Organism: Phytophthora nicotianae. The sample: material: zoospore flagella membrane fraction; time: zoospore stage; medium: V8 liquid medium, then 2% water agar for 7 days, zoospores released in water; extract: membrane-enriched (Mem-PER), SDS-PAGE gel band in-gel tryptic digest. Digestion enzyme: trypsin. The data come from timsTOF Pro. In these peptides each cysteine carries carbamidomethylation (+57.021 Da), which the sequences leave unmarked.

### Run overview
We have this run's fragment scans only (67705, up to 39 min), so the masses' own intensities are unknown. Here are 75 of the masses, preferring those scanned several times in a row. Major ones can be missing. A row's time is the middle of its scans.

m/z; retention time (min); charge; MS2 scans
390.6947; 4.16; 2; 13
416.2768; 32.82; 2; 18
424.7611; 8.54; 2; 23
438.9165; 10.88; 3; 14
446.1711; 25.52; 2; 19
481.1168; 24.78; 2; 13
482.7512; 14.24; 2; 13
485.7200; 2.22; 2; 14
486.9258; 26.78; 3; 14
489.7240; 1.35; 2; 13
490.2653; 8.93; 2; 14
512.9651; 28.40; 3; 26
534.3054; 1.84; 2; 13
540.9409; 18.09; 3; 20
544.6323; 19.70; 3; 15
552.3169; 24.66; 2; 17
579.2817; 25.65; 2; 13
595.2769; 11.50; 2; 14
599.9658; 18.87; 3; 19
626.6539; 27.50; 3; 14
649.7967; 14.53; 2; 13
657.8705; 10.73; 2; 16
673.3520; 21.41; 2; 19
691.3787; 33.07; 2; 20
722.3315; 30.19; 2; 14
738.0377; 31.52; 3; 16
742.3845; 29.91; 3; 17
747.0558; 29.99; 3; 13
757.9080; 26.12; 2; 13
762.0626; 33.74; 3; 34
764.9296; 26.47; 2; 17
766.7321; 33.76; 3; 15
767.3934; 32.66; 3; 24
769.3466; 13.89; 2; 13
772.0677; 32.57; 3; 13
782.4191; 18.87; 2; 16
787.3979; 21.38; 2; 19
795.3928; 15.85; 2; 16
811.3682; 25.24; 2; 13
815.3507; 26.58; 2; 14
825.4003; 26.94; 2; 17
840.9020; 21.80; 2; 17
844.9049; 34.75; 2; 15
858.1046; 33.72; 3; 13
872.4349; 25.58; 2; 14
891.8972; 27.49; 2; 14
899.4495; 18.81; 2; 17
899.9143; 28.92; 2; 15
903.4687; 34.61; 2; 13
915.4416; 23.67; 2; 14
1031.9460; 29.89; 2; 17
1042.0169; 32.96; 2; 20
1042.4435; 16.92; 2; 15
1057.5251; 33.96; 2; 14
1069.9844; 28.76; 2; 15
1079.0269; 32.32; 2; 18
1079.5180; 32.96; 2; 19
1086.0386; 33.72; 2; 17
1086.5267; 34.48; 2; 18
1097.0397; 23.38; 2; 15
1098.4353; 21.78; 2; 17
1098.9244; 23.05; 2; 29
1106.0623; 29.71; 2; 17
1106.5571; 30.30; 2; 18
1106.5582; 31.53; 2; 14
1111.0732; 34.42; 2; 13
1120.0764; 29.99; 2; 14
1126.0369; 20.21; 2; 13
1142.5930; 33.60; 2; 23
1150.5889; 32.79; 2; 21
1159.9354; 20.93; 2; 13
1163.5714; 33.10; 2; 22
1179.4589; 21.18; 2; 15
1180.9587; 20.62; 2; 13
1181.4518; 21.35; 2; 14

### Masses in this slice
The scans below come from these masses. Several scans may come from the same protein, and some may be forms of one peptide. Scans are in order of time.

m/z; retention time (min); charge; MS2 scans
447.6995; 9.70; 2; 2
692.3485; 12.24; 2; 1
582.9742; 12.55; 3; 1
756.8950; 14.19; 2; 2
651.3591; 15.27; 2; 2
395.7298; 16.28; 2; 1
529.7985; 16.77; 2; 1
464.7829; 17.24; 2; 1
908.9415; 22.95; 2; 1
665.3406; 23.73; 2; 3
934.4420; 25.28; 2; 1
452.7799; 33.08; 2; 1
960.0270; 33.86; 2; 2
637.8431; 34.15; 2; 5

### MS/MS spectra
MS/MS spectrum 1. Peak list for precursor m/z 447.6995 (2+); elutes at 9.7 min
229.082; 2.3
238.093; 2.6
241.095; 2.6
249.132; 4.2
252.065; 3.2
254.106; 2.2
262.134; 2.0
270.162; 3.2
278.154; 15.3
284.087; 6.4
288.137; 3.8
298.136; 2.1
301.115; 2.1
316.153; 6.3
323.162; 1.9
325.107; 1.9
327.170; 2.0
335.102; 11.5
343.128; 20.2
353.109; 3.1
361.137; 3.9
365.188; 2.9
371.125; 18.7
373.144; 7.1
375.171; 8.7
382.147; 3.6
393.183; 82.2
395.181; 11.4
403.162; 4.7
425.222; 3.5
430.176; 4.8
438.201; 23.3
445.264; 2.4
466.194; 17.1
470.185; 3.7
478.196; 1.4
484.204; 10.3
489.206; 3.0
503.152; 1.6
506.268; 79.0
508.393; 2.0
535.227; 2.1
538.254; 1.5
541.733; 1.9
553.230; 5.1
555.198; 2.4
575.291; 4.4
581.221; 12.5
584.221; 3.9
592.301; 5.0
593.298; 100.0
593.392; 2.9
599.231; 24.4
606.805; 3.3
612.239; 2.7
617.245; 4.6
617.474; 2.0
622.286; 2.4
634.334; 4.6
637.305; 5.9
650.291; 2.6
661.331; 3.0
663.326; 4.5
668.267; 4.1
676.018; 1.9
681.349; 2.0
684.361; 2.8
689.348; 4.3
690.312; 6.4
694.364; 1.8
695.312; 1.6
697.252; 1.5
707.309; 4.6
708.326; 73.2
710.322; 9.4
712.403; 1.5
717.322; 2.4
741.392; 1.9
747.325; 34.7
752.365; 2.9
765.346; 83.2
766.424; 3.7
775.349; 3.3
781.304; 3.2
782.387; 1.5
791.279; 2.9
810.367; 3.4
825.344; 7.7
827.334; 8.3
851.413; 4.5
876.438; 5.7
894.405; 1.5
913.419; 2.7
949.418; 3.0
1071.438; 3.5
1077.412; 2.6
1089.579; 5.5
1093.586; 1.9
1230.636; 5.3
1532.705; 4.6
Possible sequences:
* EGDSLDMK, probability 0.99
Protein: cytochrome-b5 reductase (L914_16895, W2KD82)
Assignments:
278.154: y2
284.087: b3-H2O
316.153: internal-DSL
371.125: b4-H2O
375.171: y3-H2O
393.183: y3
484.204: b5-H2O
506.268: y4
575.291: y5-H2O
593.298: y5
599.231: b6-H2O
617.245: b6
690.312: y6-H2O
708.326: y6
765.346: y7

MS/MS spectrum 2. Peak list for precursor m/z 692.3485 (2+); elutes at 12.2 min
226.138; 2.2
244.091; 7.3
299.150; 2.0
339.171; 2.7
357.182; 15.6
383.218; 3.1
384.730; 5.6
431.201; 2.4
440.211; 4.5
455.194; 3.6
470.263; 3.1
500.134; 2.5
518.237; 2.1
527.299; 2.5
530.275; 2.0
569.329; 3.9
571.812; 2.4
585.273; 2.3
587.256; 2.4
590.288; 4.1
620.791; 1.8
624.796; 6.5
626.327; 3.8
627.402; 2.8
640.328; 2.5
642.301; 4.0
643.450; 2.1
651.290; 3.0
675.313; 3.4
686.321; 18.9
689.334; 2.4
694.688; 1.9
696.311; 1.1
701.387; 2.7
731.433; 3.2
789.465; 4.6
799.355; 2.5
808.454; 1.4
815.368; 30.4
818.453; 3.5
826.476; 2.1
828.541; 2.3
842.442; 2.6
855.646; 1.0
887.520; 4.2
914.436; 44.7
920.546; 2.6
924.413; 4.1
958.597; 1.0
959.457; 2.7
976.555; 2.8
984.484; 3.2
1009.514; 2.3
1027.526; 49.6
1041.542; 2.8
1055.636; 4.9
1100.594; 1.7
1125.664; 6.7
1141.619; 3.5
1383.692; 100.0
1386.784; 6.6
Possible sequences:
* DQIIVETSDHAR, probability 0.99
Protein: Major vault protein (L914_17323, W2MJK5)
Assignments:
244.091: b2
339.171: b3-H2O
357.182: b3
383.218: y3
470.263: b4
569.329: b5
585.273: y5
626.327: y11-NH3++
686.321: y6
815.368: y7
914.436: y8
1009.514: y9-H2O
1027.526: y9
1383.692: parent

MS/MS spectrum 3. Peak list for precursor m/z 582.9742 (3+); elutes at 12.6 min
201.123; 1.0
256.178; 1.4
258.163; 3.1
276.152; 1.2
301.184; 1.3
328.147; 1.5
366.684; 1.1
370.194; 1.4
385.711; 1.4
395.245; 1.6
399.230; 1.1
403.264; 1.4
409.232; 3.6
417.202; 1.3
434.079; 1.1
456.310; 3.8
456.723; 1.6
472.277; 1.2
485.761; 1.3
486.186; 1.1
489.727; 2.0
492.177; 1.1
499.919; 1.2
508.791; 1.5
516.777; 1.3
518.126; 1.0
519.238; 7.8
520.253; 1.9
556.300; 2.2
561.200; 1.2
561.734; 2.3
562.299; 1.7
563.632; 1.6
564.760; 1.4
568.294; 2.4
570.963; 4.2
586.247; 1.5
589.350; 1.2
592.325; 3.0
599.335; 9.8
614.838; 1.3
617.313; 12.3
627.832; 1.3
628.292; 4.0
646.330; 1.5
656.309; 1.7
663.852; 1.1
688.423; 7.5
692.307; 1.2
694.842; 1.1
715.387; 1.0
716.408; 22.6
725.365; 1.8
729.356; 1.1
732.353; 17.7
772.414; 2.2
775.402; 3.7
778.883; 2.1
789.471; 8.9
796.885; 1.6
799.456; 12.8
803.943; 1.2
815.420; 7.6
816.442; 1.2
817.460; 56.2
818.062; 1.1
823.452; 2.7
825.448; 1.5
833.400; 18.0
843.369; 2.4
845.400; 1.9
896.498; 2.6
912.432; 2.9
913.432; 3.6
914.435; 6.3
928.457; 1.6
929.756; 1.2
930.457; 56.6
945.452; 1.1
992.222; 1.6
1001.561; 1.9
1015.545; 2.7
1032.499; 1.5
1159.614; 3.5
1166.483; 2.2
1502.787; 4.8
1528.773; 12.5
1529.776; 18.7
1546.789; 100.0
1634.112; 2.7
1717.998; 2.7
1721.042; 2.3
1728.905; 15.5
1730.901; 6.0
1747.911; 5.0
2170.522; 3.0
Possible sequences:
* TVVRPYTPTNVNEEK, probability 0.99
Protein: cytochrome-b5 reductase (L914_16895, W2KD82)
Assignments:
201.123: b2
256.178: internal-VR
276.152: y2
366.684: y6++
409.232: b7++
417.202: y7++
456.723: y8-H2O++
519.238: y4
556.300: b10-H2O++
614.838: b11++
716.408: b6
732.353: y6
799.456: b7-H2O
817.460: b7
833.400: y7
896.498: b8-H2O
912.432: y8-H2O
913.432: y8-NH3
930.457: y8
1015.545: b9
1528.773: y13-H2O
1529.776: y13-NH3
1546.789: y13

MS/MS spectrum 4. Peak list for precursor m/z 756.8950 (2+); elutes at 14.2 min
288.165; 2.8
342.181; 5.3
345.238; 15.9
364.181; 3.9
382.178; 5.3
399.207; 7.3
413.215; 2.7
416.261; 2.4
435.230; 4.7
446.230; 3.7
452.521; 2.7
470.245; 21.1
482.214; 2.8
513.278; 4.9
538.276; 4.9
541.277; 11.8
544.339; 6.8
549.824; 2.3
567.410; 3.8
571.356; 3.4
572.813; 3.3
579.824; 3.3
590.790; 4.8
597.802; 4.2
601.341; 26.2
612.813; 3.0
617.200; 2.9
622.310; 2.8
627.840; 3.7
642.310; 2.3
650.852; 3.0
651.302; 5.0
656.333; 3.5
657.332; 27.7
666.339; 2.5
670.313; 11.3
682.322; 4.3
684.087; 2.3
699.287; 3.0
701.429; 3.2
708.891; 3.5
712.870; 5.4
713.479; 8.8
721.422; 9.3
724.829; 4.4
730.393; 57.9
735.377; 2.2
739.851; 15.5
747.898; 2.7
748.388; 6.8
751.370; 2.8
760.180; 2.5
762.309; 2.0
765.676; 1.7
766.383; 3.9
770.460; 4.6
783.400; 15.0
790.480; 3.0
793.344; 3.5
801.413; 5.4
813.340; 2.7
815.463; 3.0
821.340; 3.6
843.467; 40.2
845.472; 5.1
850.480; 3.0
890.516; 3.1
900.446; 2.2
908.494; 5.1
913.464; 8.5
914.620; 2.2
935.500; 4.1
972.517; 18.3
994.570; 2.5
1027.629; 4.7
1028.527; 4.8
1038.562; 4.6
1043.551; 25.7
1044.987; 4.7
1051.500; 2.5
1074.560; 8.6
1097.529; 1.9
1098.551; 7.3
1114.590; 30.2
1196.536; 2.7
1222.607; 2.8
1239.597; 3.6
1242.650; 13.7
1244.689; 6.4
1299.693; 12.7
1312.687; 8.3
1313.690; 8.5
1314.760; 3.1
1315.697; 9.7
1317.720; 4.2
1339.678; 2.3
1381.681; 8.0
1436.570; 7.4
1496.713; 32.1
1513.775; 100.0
Possible sequences:
* AQAQAAEIEGQAAVR, probability 0.99
Protein: Major vault protein (L914_17323, W2MJK5)
Assignments:
342.181: internal-AQAA
382.178: b4-NH3
416.261: y4
470.245: b5
513.278: y10-H2O++
541.277: b6
601.341: y6
612.813: y12-H2O++
657.332: y13++
670.313: b7
712.870: y14-NH3++
730.393: y7
747.898: parent-H2O++
748.388: parent-NH3++
766.383: b8-NH3
783.400: b8
843.467: y8
972.517: y9
1043.551: y10
1097.529: b11
1114.590: y11
1239.597: b13
1242.650: y12
1313.690: y13

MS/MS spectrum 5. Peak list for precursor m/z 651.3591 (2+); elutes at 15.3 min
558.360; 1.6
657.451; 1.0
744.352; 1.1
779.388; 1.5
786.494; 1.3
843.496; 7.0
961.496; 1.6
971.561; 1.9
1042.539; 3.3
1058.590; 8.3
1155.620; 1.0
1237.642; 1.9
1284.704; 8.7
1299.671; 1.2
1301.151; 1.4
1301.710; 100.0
Possible sequences:
* DKSQGEVQGLLK, probability 0.90
Protein: cytochrome-b5 reductase (L914_16895, W2KD82)
Assignments:
558.360: y5
744.352: b7
843.496: y8
971.561: y9
1058.590: y10
1155.620: b11
1301.710: parent

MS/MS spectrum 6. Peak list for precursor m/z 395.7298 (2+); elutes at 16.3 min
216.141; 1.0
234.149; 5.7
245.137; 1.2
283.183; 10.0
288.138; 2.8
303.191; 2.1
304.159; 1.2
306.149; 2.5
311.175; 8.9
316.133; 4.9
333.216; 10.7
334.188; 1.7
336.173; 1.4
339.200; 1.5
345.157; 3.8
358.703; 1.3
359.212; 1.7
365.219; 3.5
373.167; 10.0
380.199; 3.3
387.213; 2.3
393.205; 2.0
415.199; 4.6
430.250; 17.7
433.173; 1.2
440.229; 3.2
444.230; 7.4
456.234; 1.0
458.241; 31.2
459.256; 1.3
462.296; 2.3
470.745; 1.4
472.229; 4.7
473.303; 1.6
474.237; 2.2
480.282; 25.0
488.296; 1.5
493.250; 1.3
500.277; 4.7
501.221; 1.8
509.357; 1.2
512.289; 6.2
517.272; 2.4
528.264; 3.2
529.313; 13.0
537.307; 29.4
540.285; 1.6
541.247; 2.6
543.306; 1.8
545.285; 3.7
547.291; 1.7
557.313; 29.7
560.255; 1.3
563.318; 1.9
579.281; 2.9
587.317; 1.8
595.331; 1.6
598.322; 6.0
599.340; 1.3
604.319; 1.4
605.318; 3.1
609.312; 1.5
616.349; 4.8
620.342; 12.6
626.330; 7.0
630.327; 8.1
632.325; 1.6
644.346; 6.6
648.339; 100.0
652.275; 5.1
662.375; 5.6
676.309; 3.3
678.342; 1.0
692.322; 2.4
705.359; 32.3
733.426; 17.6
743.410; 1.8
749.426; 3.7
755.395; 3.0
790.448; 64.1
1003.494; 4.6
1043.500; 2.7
Possible sequences:
* GLT(-h2o)GFVSK, probability 0.90
Protein: cytochrome-b5 reductase (L914_16895, W2KD82)
Assignments:
234.149: y2
288.138: internal-T(-h2o)GF
311.175: b4
333.216: y3
358.703: y7-NH3++
387.213: parent-NH3++
430.250: a5
440.229: b5-H2O
458.241: b5
480.282: y4
537.307: y5
557.313: b6
616.349: a7
620.342: y6
626.330: b7-H2O
644.346: b7
733.426: y7
790.448: parent

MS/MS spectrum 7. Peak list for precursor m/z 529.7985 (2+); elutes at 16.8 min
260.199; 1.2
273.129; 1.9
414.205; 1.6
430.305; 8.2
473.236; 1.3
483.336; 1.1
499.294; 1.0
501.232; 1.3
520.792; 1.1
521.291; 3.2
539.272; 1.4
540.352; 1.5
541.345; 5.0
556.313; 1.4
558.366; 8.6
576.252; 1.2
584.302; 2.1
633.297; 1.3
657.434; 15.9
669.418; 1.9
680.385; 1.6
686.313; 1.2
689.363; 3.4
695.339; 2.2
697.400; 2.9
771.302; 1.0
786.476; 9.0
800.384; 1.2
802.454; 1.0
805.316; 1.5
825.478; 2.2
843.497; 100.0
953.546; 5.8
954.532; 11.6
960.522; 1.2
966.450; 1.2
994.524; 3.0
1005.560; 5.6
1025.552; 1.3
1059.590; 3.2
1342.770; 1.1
Against scan 5, the neutral mass is about 243.12 Da lighter. Recurring here: scan 5's y5 and y8. Shifted by that mass: that scan's b7 to 501.232 (b5 here).
Possible sequences:
* SQGEVQGLLK, probability 0.99
Protein: cytochrome-b5 reductase (L914_16895, W2KD82)
Assignments:
260.199: y2
430.305: y4
473.236: a5
501.232: b5
520.792: parent-H2O++
521.291: parent-NH3++
558.366: y5
657.434: y6
686.313: b7
786.476: y7
825.478: y8-H2O
843.497: y8
953.546: y9-H2O
954.532: y9-NH3

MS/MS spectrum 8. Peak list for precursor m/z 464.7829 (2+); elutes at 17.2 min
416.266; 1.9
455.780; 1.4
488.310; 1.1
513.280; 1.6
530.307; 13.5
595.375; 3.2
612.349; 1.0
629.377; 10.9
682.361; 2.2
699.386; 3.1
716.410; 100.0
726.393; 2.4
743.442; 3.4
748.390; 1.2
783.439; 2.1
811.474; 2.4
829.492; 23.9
Possible sequences:
* VLSVNIQR, probability 0.99
Protein: Uncharacterized protein (L916_09315, W2J0N5)
Assignments:
416.266: y3
455.780: parent-H2O++
513.280: y4-NH3
530.307: y4
612.349: y5-NH3
629.377: y5
699.386: y6-NH3
716.410: y6
811.474: y7-H2O
829.492: y7

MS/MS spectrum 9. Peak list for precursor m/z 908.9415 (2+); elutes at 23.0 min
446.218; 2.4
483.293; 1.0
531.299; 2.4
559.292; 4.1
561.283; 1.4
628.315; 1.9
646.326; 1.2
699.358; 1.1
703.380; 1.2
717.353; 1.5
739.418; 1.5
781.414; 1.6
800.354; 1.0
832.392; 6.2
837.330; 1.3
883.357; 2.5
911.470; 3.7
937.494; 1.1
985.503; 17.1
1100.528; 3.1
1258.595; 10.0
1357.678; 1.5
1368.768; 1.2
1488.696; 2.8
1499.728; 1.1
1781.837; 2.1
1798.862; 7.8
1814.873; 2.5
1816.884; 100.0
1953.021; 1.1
Possible sequences:
* IGGTMVSADPGEDNIAAAK, probability 0.90
Protein: Ubiquinone biosynthesis O-methyltransferase, mitochondrial (L914_09571, W2IZW2)
Assignments:
531.299: a6
559.292: b6
628.315: b7-H2O
646.326: b7
699.358: b8-H2O
717.353: b8
832.392: b9
985.503: y10
1100.528: y11
1258.595: y13
1357.678: y14
1488.696: y15
1816.884: parent

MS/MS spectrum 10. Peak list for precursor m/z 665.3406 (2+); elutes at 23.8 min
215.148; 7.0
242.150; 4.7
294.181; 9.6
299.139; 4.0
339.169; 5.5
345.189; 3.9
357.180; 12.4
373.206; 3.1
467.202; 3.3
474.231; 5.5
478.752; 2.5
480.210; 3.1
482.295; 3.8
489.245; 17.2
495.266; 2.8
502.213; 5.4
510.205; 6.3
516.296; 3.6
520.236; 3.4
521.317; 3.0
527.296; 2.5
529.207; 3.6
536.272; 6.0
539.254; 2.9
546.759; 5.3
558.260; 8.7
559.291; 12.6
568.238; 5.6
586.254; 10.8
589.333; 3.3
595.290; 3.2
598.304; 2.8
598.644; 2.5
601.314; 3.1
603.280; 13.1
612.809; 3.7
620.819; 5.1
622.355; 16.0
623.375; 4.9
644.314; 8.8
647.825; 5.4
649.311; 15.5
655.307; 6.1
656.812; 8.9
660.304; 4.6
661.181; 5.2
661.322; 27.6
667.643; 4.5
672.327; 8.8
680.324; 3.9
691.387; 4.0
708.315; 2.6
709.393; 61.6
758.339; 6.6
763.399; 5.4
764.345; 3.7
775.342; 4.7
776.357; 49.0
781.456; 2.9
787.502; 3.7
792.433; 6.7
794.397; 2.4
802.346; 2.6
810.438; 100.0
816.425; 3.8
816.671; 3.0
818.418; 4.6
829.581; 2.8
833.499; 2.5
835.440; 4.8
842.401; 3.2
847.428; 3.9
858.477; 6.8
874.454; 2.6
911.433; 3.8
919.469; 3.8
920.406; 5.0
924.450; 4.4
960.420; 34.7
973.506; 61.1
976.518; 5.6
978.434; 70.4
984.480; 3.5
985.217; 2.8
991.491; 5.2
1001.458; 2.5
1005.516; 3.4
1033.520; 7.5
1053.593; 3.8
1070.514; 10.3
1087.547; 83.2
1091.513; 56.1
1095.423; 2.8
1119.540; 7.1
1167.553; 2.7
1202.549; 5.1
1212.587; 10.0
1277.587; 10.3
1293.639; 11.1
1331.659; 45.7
Possible sequences:
* ELNYTSTQVFK, probability 0.99
Protein: cytochrome-b5 reductase (L914_16895, W2KD82)
Assignments:
294.181: y2
339.169: b3-H2O
357.180: b3
520.236: b4
521.317: y4
603.280: b5-H2O
622.355: y5
656.812: parent-NH3++
680.324: a6
691.387: y6-H2O
708.315: b6
709.393: y6
792.433: y7-H2O
810.438: y7
920.406: b8-NH3
973.506: y8
1070.514: y9-NH3
1087.547: y9

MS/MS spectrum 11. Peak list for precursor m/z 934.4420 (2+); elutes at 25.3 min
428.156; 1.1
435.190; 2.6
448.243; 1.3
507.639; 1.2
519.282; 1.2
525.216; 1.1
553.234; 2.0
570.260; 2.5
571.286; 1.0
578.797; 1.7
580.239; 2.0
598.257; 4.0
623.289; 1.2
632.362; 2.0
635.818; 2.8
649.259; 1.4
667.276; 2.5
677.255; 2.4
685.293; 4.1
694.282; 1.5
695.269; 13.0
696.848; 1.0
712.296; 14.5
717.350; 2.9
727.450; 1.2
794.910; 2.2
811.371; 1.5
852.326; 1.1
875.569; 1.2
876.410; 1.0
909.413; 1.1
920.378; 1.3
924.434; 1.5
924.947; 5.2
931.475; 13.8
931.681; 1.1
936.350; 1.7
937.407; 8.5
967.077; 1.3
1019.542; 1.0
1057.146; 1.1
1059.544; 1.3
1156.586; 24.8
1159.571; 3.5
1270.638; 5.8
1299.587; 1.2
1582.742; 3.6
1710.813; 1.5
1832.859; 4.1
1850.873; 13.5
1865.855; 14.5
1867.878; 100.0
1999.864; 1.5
Possible sequences:
* GTFEYNPQPSDLATAEK, probability 0.99
Protein: Uncharacterized protein (L916_09315, W2J0N5)
Assignments:
435.190: b4
448.243: y4
519.282: y5
570.260: a5
578.797: y11++
580.239: b5-H2O
598.257: b5
632.362: y6
635.818: y12++
694.282: b6-H2O
695.269: b6-NH3
712.296: b6
717.350: y13++
909.413: a8
920.378: b8-NH3
931.475: y9
937.407: b8
1059.544: y10
1156.586: y11
1270.638: y12
1867.878: parent

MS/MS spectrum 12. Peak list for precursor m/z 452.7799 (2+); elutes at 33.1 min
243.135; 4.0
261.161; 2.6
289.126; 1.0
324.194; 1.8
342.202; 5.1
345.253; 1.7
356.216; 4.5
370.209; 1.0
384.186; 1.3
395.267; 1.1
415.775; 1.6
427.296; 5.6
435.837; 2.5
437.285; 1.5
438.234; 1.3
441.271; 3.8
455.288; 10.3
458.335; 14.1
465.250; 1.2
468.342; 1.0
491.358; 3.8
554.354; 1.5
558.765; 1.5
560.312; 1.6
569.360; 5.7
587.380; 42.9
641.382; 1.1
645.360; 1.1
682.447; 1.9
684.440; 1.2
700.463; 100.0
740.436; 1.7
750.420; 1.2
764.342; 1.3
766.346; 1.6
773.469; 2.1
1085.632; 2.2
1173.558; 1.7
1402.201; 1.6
Possible sequences:
* GFLELVVK, probability 0.99
Protein: cytochrome-b5 reductase (L914_16895, W2KD82)
Assignments:
243.135: internal-LE
261.161: internal-FL
324.194: internal-ELV-H2O
342.202: internal-ELV
345.253: y3
441.271: internal-ELVV
455.288: internal-LELV
458.335: y4
560.312: b5
569.360: y5-H2O
587.380: y5
682.447: y6-H2O
700.463: y6
740.436: b7-H2O

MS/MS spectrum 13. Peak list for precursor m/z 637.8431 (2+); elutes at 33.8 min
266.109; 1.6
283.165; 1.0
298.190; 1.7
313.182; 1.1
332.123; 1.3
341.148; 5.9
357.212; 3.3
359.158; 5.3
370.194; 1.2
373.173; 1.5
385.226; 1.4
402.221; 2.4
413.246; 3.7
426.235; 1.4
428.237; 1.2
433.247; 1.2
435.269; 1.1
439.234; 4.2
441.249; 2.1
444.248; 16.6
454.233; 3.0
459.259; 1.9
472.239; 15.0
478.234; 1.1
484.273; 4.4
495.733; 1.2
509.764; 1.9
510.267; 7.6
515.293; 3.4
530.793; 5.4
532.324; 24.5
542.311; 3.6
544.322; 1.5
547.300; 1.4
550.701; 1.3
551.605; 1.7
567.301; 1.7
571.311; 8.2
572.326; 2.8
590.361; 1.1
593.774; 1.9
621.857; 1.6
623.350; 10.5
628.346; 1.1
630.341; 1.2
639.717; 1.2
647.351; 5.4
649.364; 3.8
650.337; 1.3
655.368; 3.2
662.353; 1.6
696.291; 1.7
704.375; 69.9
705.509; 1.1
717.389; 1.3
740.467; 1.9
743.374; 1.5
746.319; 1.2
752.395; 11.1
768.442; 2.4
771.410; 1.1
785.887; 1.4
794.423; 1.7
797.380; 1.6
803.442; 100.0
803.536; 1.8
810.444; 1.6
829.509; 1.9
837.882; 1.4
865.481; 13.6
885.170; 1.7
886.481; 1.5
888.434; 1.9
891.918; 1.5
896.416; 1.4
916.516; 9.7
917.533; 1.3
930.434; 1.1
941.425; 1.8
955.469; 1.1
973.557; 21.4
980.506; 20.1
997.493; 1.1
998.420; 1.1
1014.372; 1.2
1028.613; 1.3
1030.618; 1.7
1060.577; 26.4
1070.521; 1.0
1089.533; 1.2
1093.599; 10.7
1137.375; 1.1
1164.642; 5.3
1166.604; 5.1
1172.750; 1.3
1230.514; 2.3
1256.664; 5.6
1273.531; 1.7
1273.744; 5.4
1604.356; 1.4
Possible sequences:
* DVSGIVGDPIFR, probability 0.99
Protein: Ubiquinone biosynthesis O-methyltransferase, mitochondrial (L914_09571, W2IZW2)
Assignments:
341.148: b4-H2O
357.212: internal-VSGI
359.158: b4
402.221: y7++
435.269: y3
444.248: a5
454.233: b5-H2O
472.239: b5
515.293: y4-NH3
530.793: y10++
532.324: y4
571.311: b6
647.351: y5
704.375: y6
803.442: y7
916.516: y8
973.557: y9
1060.577: y10

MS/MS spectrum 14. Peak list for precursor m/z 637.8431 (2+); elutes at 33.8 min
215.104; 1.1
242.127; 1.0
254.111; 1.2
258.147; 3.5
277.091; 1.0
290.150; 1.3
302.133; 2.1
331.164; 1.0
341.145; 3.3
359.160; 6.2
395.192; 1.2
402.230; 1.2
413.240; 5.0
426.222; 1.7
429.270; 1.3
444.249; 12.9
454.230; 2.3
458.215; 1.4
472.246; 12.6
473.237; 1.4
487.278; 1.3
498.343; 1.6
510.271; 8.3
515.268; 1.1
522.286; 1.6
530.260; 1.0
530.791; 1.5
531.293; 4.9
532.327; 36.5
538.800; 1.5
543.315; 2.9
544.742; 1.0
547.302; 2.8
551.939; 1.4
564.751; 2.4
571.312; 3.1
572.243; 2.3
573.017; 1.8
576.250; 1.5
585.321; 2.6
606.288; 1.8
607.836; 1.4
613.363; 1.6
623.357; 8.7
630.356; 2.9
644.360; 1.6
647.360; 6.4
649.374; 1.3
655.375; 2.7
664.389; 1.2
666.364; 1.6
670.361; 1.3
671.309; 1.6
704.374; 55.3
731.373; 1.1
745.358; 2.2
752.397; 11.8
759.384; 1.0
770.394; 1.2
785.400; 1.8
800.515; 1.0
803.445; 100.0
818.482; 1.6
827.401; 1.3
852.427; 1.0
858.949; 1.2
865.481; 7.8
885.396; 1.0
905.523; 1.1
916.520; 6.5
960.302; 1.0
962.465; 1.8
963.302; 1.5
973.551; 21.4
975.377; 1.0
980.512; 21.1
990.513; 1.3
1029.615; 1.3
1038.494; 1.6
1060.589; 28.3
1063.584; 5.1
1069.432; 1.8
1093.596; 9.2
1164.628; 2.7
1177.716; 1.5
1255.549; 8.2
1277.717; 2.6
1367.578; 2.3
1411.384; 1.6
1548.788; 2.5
Same precursor as scan 13 and at about the same time. The peaks in common include scan 13's y5, y6, y7, y7++, y8, y9, y10 and y10++.
Possible sequences:
* DVSGIVGDPIFR, probability 0.99
Protein: Ubiquinone biosynthesis O-methyltransferase, mitochondrial (L914_09571, W2IZW2)
Assignments:
215.104: b2
258.147: internal-SGI
302.133: b3
331.164: a4
341.145: b4-H2O
359.160: b4
402.230: y7++
444.249: a5
454.230: b5-H2O
472.246: b5
487.278: y9++
522.286: y10-NH3++
530.791: y10++
532.327: y4
543.315: a6
571.312: b6
647.360: y5
704.374: y6
803.445: y7
916.520: y8
973.551: y9
1060.589: y10

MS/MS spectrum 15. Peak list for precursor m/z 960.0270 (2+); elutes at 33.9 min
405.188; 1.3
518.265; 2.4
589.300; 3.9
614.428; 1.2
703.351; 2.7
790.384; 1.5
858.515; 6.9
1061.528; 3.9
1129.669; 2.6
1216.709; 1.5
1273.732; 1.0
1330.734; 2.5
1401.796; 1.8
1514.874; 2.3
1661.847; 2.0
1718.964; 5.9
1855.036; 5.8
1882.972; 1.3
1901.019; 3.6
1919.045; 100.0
Possible sequences:
* SIGM(ox)IAGGSGITPM(ox)LQLIK, probability 0.90
Protein: cytochrome-b5 reductase (L914_16895, W2KD82)
Assignments:
405.188: b4
518.265: b5
589.300: b6
614.428: y5
703.351: b8
790.384: b9
858.515: y7
1061.528: b12
1129.669: y10
1216.709: y11
1273.732: y12
1330.734: y13
1401.796: y14
1514.874: y15
1718.964: y17
1919.045: parent

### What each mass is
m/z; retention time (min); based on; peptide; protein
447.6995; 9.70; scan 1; EGDSLDMK; cytochrome-b5 reductase (W2KD82)
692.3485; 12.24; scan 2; DQIIVETSDHAR; Major vault protein (W2MJK5)
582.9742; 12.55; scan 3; TVVRPYTPTNVNEEK; cytochrome-b5 reductase (W2KD82)
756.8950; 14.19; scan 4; AQAQAAEIEGQAAVR; Major vault protein (W2MJK5)
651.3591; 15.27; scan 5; DKSQGEVQGLLK; cytochrome-b5 reductase (W2KD82)
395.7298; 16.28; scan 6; GLT(-h2o)GFVSK; cytochrome-b5 reductase (W2KD82)
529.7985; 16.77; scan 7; SQGEVQGLLK; cytochrome-b5 reductase (W2KD82)
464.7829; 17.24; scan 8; VLSVNIQR; Uncharacterized protein (W2J0N5)
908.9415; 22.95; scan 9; IGGTMVSADPGEDNIAAAK; Ubiquinone biosynthesis O-methyltransferase, mitochondrial (W2IZW2)
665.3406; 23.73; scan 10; ELNYTSTQVFK; cytochrome-b5 reductase (W2KD82)
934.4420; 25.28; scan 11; GTFEYNPQPSDLATAEK; Uncharacterized protein (W2J0N5)
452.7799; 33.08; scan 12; GFLELVVK; cytochrome-b5 reductase (W2KD82)
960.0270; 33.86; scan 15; SIGM(ox)IAGGSGITPM(ox)LQLIK; cytochrome-b5 reductase (W2KD82)
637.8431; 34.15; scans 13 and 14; DVSGIVGDPIFR; Ubiquinone biosynthesis O-methyltransferase, mitochondrial (W2IZW2)

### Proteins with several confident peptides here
- Scans 1, 3, 5, 6, 7, 10, 12 and 15: 8 peptides of cytochrome-b5 reductase (L914_16895, W2KD82). These scans cover residues 118-140, 156-163, 178-196, 251-258 and 293-315 of its 316 residues.
- Scans 2 and 4: 2 peptides of Major vault protein (L914_17323, W2MJK5). These scans cover residues 560-571 and 752-766 of its 881 residues.
- Scans 8 and 11: 2 peptides of Uncharacterized protein (L916_09315, W2J0N5). These scans cover residues 832-839 and 898-914 of its 1137 residues.
- Scans 9, 13 and 14: 2 peptides of Ubiquinone biosynthesis O-methyltransferase, mitochondrial (L914_09571, W2IZW2). These scans cover residues 101-119 and 235-246 of its 268 residues.